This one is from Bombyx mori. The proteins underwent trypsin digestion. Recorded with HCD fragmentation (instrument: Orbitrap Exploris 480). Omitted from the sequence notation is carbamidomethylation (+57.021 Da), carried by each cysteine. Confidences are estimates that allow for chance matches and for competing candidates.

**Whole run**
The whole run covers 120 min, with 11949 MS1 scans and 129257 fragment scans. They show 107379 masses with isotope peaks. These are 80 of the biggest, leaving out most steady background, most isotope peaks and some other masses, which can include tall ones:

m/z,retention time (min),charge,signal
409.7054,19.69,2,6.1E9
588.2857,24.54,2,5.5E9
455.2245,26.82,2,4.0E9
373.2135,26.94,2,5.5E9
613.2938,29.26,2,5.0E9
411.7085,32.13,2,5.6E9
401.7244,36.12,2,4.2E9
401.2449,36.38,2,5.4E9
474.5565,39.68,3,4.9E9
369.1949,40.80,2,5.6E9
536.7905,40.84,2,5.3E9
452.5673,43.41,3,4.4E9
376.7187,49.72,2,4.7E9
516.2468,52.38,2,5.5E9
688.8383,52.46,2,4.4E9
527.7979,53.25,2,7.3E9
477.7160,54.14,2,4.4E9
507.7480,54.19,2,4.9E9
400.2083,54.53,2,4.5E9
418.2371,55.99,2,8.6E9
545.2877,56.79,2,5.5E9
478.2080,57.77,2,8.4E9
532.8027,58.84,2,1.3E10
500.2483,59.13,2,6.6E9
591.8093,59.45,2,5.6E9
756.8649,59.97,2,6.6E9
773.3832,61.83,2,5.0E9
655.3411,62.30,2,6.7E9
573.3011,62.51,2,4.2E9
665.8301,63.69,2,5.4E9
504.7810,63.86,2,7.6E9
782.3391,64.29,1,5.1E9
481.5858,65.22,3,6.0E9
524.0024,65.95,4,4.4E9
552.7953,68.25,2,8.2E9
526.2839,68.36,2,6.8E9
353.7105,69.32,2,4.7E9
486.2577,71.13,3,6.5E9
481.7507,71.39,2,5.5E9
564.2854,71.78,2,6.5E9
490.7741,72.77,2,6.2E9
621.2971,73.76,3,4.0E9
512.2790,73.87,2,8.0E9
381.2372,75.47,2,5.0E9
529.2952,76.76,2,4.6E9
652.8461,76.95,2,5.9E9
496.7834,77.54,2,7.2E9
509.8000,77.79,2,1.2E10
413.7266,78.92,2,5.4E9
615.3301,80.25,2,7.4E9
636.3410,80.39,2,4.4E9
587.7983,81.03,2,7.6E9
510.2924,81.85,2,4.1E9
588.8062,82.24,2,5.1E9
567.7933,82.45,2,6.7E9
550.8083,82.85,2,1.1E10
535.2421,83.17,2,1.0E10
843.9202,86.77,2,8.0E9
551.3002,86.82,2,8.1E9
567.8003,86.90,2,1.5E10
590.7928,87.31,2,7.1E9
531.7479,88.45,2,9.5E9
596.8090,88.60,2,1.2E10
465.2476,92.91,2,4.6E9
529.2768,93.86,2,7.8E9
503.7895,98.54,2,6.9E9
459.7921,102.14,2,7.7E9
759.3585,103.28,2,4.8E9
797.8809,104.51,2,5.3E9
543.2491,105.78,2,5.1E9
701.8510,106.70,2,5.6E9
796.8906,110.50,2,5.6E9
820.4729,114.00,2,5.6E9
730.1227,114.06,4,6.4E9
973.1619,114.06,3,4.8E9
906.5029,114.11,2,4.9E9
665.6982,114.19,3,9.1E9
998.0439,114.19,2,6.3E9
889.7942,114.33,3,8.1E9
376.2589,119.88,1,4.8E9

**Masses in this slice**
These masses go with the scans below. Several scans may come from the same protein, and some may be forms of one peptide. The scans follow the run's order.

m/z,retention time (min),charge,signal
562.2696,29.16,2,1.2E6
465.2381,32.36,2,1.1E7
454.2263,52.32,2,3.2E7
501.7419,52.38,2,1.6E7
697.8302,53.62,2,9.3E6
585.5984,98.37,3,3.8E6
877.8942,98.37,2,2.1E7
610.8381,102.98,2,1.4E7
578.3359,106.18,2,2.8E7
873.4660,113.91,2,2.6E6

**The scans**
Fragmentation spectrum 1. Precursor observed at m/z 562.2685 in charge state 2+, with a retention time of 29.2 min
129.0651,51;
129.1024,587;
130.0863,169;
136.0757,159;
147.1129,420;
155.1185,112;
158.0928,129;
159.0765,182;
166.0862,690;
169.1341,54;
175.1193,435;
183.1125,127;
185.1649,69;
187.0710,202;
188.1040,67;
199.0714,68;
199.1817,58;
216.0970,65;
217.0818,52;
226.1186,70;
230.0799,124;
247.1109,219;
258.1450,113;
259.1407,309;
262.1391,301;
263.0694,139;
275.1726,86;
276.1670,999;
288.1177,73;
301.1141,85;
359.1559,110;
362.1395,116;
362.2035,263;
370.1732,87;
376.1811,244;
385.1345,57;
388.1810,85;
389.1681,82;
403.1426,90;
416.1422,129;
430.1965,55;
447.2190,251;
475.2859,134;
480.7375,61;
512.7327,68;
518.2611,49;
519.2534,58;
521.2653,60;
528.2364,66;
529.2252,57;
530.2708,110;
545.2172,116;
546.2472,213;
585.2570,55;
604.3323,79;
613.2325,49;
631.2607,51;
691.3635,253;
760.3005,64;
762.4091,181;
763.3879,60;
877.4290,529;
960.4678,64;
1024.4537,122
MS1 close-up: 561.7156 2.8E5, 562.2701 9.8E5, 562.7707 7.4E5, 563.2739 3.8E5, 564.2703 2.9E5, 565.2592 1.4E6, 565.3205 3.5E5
Candidate sequences:
  VM(ox)DASEISQK | 99%
From: Uncharacterized protein (A0A8R2C9S3)
Peak identities:
  129.10 y(1)-H2O
  130.09 y(1)-NH3
  147.11 y(1)
  183.11 b(2)-CH4SO
  247.11 b(2)
  258.15 y(2)-NH3
  275.17 y(2)
  288.12 internal ASE
  362.14 b(3)
  362.20 y(3)
  475.29 y(4)
  480.74 y(9)-CH4SO++
  512.73 y(9)++
  530.27 precursor-CH4SO++
  604.33 y(5)
  691.36 y(6)
  762.41 y(7)
  877.43 y(8)
  960.47 y(9)-CH4SO
  1024.45 y(9)

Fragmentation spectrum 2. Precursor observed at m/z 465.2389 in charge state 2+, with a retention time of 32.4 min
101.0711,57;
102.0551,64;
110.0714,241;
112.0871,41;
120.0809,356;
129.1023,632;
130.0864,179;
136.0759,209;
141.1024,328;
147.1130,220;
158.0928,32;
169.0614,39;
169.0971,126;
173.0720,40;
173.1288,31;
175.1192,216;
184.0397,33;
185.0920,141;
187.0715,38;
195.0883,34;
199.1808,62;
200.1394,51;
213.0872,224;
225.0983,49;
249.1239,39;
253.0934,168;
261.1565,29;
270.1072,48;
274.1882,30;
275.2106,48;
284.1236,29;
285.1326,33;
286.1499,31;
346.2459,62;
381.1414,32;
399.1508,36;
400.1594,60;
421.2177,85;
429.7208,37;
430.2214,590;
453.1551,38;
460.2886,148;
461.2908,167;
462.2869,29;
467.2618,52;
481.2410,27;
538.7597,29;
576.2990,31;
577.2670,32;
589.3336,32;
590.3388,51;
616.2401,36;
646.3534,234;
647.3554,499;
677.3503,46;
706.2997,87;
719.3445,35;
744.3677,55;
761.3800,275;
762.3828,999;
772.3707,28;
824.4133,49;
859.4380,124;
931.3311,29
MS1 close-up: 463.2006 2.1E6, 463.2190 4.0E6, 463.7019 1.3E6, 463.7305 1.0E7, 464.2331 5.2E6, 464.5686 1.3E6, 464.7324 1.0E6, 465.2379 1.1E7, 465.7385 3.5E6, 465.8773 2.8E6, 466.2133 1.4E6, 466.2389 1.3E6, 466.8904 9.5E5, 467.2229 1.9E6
Candidate sequences:
  APDGESVVR | 99%
From: Uncharacterized protein (A0A8R2C9S3)
Peak identities:
  102.06 immonium E
  112.09 immonium R-NH3
  141.10 a(2)
  158.09 y(1)-NH3
  169.10 b(2)
  175.12 y(1)
  274.19 y(2)
  284.12 b(3)
  429.72 y(8)++
  460.29 y(4)
  589.33 y(5)
  646.35 y(6)
  761.38 y(7)

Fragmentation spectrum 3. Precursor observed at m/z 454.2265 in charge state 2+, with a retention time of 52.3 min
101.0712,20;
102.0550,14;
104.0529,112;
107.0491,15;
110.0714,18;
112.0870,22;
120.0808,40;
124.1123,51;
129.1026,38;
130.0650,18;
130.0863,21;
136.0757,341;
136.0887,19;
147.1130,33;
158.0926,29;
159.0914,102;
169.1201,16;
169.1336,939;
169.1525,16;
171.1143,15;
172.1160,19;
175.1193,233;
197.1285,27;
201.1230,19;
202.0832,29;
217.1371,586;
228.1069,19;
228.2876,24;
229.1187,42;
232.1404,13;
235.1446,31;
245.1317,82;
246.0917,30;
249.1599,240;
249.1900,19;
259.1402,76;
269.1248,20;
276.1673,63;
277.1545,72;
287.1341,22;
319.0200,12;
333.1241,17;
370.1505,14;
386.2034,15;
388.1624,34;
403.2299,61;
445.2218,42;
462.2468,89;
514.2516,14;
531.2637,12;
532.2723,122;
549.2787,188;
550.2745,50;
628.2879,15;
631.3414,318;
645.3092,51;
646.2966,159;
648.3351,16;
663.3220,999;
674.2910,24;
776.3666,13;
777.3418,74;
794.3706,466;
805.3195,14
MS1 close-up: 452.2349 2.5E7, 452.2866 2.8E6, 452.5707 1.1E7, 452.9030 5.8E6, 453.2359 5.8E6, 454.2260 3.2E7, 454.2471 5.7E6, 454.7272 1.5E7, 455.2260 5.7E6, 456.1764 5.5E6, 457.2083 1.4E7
Candidate sequences:
  LMNSWTR | 99%
From: Uncharacterized protein (A0A8R2C9S3)
Peak identities:
  104.05 immonium M
  112.09 immonium R-NH3
  158.09 y(1)-NH3
  159.09 immonium W
  175.12 y(1)
  202.08 internal NS
  217.14 a(2)
  245.13 b(2)
  246.09 internal MN
  259.14 y(2)-NH3
  276.17 y(2)
  333.12 internal MNS
  370.15 internal NSW-H2O
  388.16 internal NSW
  445.22 precursor-H2O++
  462.25 y(3)
  531.26 y(4)-H2O
  549.28 y(4)
  645.31 y(5)-H2O
  646.30 y(5)-NH3
  663.32 y(5)
  777.34 y(6)-NH3
  794.37 y(6)

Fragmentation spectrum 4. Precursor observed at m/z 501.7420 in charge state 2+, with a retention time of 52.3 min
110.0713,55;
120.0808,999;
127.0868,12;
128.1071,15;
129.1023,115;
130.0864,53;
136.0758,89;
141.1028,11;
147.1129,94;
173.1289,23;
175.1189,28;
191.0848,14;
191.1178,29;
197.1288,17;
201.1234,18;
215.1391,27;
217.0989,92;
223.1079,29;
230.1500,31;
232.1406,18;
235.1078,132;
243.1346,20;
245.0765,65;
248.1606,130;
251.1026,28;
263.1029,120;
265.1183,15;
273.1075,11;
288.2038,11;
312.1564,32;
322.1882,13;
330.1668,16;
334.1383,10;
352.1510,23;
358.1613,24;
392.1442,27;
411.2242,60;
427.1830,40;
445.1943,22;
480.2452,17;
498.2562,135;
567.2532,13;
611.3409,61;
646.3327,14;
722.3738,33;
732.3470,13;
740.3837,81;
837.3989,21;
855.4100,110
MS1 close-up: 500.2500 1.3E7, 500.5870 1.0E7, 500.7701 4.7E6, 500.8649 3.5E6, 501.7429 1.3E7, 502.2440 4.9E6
Candidate sequences:
  FDEISYTK | 99%
From: Uncharacterized protein (A0A8R2C9S3)
Peak identities:
  120.08 immonium F
  129.10 y(1)-H2O
  130.09 y(1)-NH3
  136.08 immonium Y
  147.11 y(1)
  173.13 internal IS-CO
  201.12 internal IS
  215.14 internal EI-CO
  223.11 internal SY-CO
  230.15 y(2)-H2O
  235.11 a(2)
  243.13 internal EI
  245.08 internal DE
  248.16 y(2)
  251.10 internal SY
  263.10 b(2)
  265.12 internal YT
  312.16 internal EIS-H2O
  330.17 internal EIS
  334.14 internal SYT-H2O
  352.15 internal SYT
  358.16 internal DEI
  392.14 b(3)
  411.22 y(3)
  445.19 internal DEIS
  480.25 y(4)-H2O
  498.26 y(4)
  611.34 y(5)
  722.37 y(6)-H2O
  740.38 y(6)
  837.40 y(7)-H2O
  855.41 y(7)

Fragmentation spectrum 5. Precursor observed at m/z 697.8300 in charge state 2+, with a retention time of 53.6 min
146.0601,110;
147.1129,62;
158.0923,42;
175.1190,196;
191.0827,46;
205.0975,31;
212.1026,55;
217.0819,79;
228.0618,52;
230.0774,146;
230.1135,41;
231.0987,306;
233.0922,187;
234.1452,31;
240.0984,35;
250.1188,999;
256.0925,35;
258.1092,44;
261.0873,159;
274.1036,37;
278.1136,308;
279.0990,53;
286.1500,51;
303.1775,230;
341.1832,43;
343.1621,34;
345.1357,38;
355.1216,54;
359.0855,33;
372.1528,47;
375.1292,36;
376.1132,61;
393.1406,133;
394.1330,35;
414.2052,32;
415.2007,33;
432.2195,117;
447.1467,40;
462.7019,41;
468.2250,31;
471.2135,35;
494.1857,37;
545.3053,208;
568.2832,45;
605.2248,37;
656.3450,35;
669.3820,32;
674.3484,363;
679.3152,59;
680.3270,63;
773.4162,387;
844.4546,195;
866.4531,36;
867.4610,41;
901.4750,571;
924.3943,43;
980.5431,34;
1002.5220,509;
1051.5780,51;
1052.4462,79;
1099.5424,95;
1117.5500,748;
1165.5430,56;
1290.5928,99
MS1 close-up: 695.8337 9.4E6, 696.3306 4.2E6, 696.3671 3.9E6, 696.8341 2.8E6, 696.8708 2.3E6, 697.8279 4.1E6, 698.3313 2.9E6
Candidate sequences:
  NYDTGAVEIEQR | 99%
From: Uncharacterized protein (A0A8R2C9S3)
Peak identities:
  158.09 y(1)-NH3
  175.12 y(1)
  212.10 internal TGA-H2O
  217.08 internal DT
  230.11 internal TGA
  240.10 internal EQ-H2O
  250.12 a(2)
  256.09 internal DTG-H2O
  258.11 internal EQ
  261.09 b(2)-NH3
  274.10 internal DTG
  278.11 b(2)
  279.10 internal YD
  286.15 y(2)-NH3
  303.18 y(2)
  375.13 b(3)-H2O
  376.11 b(3)-NH3
  393.14 b(3)
  414.21 y(3)-H2O
  432.22 y(3)
  494.19 b(4)
  545.31 y(4)
  605.22 b(6)-NH3
  674.35 y(5)
  773.42 y(6)
  844.45 y(7)
  901.48 y(8)
  1002.52 y(9)
  1099.54 y(10)-H2O
  1117.55 y(10)

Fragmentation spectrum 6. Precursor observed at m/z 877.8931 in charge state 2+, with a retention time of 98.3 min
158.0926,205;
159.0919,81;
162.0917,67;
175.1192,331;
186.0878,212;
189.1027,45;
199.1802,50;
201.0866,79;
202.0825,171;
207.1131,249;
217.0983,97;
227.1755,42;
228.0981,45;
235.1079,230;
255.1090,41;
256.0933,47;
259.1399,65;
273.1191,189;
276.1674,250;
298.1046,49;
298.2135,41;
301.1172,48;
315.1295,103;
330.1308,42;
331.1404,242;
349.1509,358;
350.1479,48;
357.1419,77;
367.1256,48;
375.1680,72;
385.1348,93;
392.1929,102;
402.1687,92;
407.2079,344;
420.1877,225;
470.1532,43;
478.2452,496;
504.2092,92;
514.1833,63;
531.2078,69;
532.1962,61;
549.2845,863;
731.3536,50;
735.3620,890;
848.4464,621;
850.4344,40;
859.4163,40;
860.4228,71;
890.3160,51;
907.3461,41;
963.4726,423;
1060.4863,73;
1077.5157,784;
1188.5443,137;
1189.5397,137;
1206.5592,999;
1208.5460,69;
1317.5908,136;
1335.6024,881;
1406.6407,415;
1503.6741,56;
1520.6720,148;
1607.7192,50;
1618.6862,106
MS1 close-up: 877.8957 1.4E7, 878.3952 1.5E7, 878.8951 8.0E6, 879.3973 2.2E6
Candidate sequences:
  FSNAEENDLWAAMTR | 99%
From: Uncharacterized protein (A0A8R2C9S3)
Peak identities:
  158.09 y(1)-NH3
  159.09 immonium W
  175.12 y(1)
  186.09 internal NA
  201.09 internal AE
  202.08 internal SN
  207.11 a(2)
  217.10 b(2)-H2O
  235.11 b(2)
  255.11 internal SNA-H2O
  259.14 y(2)-NH3
  273.12 internal SNA
  276.17 y(2)
  315.13 internal NAE
  330.13 internal AEE
  331.14 b(3)-H2O
  349.15 b(3)
  375.17 internal AAMT
  392.19 a(4)
  407.21 y(3)
  420.19 b(4)
  478.25 y(4)
  549.28 y(5)
  735.36 y(6)
  848.45 y(7)
  890.32 b(8)-NH3
  907.35 b(8)
  963.47 y(8)
  1060.49 y(9)-NH3
  1077.52 y(9)
  1188.54 y(10)-H2O
  1189.54 y(10)-NH3
  1206.56 y(10)
  1317.59 y(11)-H2O
  1335.60 y(11)
  1406.64 y(12)
  1520.67 y(13)
  1607.72 y(14)

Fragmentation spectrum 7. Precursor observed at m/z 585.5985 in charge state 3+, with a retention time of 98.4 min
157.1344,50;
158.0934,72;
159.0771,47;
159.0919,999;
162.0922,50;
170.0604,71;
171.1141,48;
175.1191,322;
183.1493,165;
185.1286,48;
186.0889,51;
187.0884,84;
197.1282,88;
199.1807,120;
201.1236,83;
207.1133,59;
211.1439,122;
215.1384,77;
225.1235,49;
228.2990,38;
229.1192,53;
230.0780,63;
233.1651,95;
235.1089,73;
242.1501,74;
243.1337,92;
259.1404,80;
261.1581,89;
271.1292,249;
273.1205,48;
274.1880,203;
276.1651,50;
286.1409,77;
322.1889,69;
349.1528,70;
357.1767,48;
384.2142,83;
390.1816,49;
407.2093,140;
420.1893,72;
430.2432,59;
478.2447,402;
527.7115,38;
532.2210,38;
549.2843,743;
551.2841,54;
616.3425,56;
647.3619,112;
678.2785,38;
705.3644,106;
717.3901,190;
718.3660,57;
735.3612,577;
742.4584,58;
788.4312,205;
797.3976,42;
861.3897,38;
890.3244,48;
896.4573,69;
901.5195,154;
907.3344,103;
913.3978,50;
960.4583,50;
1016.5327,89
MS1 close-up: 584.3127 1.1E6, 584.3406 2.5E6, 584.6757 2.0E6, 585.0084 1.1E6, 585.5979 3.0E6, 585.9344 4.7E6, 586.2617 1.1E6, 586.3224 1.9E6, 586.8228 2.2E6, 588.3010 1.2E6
The same neutral mass as scan 6, at another charge and at about the same time. Recurring here: that scan's b(4), b(8), y(1), y(2), y(3), y(4), y(5) and y(6).
Candidate sequences:
  FSNAEENDLWAAMTR | 99%
From: Uncharacterized protein (A0A8R2C9S3)
Peak identities:
  158.09 y(1)-NH3
  159.09 immonium W
  175.12 y(1)
  186.09 internal NA
  201.12 internal DL-CO
  207.11 a(2)
  229.12 internal DL
  230.08 internal ND
  235.11 b(2)
  259.14 y(2)-NH3
  273.12 internal SNA
  276.17 y(2)
  349.15 b(3)
  390.18 y(3)-NH3
  407.21 y(3)
  420.19 b(4)
  478.24 y(4)
  549.28 y(5)
  678.28 b(6)
  735.36 y(6)
  890.32 b(8)-NH3
  907.33 b(8)

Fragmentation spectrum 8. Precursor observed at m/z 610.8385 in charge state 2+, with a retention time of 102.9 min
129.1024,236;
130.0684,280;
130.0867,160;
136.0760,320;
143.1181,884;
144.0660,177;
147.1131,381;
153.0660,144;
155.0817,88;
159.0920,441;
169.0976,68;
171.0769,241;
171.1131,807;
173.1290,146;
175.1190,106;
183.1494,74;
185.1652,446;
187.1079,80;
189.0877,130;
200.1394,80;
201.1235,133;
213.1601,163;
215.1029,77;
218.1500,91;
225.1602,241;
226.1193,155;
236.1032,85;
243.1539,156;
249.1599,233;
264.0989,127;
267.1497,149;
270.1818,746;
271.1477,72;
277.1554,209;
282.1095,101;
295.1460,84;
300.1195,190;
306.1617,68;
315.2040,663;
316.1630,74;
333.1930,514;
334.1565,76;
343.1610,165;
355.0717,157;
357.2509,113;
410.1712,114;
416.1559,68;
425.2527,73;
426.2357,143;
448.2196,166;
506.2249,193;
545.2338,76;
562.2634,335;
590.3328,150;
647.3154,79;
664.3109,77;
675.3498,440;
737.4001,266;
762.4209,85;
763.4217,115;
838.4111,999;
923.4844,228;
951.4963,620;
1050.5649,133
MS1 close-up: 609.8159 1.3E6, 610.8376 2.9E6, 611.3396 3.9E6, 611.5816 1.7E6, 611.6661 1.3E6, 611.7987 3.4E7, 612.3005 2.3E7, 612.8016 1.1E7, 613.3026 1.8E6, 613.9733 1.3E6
Candidate sequences:
  GLVIYLNDWK | 99%
From: Uncharacterized protein (A0A8R2C9S3)
Peak identities:
  129.10 y(1)-H2O
  130.09 y(1)-NH3
  136.08 immonium Y
  143.12 a(2)
  147.11 y(1)
  159.09 immonium W
  171.11 b(2)
  185.17 internal LV-CO
  213.16 internal LV
  249.16 internal IY-CO
  270.18 b(3)
  277.16 internal IY
  316.16 y(2)-NH3
  333.19 y(2)
  343.16 internal LND
  416.16 internal NDW
  448.22 y(3)
  506.22 internal YLND
  545.23 y(4)-NH3
  562.26 y(4)
  675.35 y(5)
  838.41 y(6)
  951.50 y(7)
  1050.56 y(8)

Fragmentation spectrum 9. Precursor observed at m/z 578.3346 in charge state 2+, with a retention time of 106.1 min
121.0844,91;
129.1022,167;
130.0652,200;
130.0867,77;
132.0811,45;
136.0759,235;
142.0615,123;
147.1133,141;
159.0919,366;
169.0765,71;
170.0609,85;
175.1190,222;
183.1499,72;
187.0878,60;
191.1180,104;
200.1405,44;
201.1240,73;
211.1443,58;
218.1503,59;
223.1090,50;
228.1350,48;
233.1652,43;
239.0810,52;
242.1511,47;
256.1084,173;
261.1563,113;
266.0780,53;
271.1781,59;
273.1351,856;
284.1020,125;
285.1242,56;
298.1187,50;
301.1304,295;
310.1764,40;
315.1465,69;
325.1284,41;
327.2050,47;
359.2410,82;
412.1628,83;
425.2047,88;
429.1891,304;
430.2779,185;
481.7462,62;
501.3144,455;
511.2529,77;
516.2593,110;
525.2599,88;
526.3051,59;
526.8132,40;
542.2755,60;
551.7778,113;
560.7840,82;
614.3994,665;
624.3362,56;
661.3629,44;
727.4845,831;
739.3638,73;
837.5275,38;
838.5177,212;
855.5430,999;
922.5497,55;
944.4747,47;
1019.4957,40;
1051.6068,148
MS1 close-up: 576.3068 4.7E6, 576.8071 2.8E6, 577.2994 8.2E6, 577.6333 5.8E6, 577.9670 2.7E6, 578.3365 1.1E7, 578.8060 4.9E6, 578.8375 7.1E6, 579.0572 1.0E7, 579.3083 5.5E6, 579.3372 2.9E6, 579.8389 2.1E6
Candidate sequences:
  NWQLLAAALR | 99%
From: Uncharacterized protein (A0A8R2C9S3)
Peak identities:
  159.09 immonium W
  175.12 y(1)
  242.15 internal QL
  271.18 y(2)-NH3
  273.14 a(2)
  284.10 b(2)-NH3
  301.13 b(2)
  315.15 internal WQ
  327.21 internal LAAA
  359.24 y(3)
  412.16 b(3)-NH3
  429.19 b(3)
  430.28 y(4)
  501.31 y(5)
  542.28 b(4)
  614.40 y(6)
  727.48 y(7)
  838.52 y(8)-NH3
  855.54 y(8)

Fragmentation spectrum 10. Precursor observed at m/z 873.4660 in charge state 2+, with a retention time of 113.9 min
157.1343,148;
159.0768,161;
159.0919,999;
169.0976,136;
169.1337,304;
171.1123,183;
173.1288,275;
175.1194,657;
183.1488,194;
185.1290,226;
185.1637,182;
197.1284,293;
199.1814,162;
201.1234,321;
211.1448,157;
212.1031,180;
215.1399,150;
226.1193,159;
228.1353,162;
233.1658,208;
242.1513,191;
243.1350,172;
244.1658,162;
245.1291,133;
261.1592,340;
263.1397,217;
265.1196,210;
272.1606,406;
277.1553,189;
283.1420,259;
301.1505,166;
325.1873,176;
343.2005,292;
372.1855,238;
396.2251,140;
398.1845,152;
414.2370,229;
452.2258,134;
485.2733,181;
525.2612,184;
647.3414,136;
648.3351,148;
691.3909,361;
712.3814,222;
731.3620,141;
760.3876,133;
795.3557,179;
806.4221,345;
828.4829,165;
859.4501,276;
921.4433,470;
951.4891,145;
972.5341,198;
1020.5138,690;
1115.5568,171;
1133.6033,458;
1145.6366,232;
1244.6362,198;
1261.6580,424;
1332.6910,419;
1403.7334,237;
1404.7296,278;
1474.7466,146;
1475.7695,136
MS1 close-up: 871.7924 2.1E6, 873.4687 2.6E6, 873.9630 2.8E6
Candidate sequences:
  SAIAAAQLVDDAFNLAR | 99%
From: Uncharacterized protein (A0A8R2C9S3)
Peak identities:
  159.08 b(2)
  175.12 y(1)
  244.17 a(3)
  272.16 b(3)
  325.19 b(4)-H2O
  343.20 b(4)
  396.23 b(5)-H2O
  414.24 b(5)
  452.23 y(8)-H2O++
  485.27 b(6)
  691.39 y(6)
  806.42 y(7)
  921.44 y(8)
  1020.51 y(9)
  1133.60 y(10)
  1244.64 y(11)-NH3
  1261.66 y(11)
  1332.69 y(12)
  1403.73 y(13)
  1404.73 y(13) iso1

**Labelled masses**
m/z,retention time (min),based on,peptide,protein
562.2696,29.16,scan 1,VM(ox)DASEISQK,Uncharacterized protein (A0A8R2C9S3)
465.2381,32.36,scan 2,APDGESVVR,Uncharacterized protein (A0A8R2C9S3)
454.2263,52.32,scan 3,LMNSWTR,Uncharacterized protein (A0A8R2C9S3)
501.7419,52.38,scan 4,FDEISYTK,Uncharacterized protein (A0A8R2C9S3)
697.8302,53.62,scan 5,NYDTGAVEIEQR,Uncharacterized protein (A0A8R2C9S3)
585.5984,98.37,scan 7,FSNAEENDLWAAMTR,Uncharacterized protein (A0A8R2C9S3)
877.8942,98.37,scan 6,FSNAEENDLWAAMTR,Uncharacterized protein (A0A8R2C9S3)
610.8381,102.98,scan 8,GLVIYLNDWK,Uncharacterized protein (A0A8R2C9S3)
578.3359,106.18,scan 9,NWQLLAAALR,Uncharacterized protein (A0A8R2C9S3)
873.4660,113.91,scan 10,SAIAAAQLVDDAFNLAR,Uncharacterized protein (A0A8R2C9S3)

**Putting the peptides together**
- Scans 1, 2, 3, 4, 5, 6, 7, 8, 9 and 10: 9 peptides of Uncharacterized protein (A0A8R2C9S3). These scans cover residues 549-566, 586-610, 617-632, 644-655, 731-740 and 746-762 of its 1095 residues.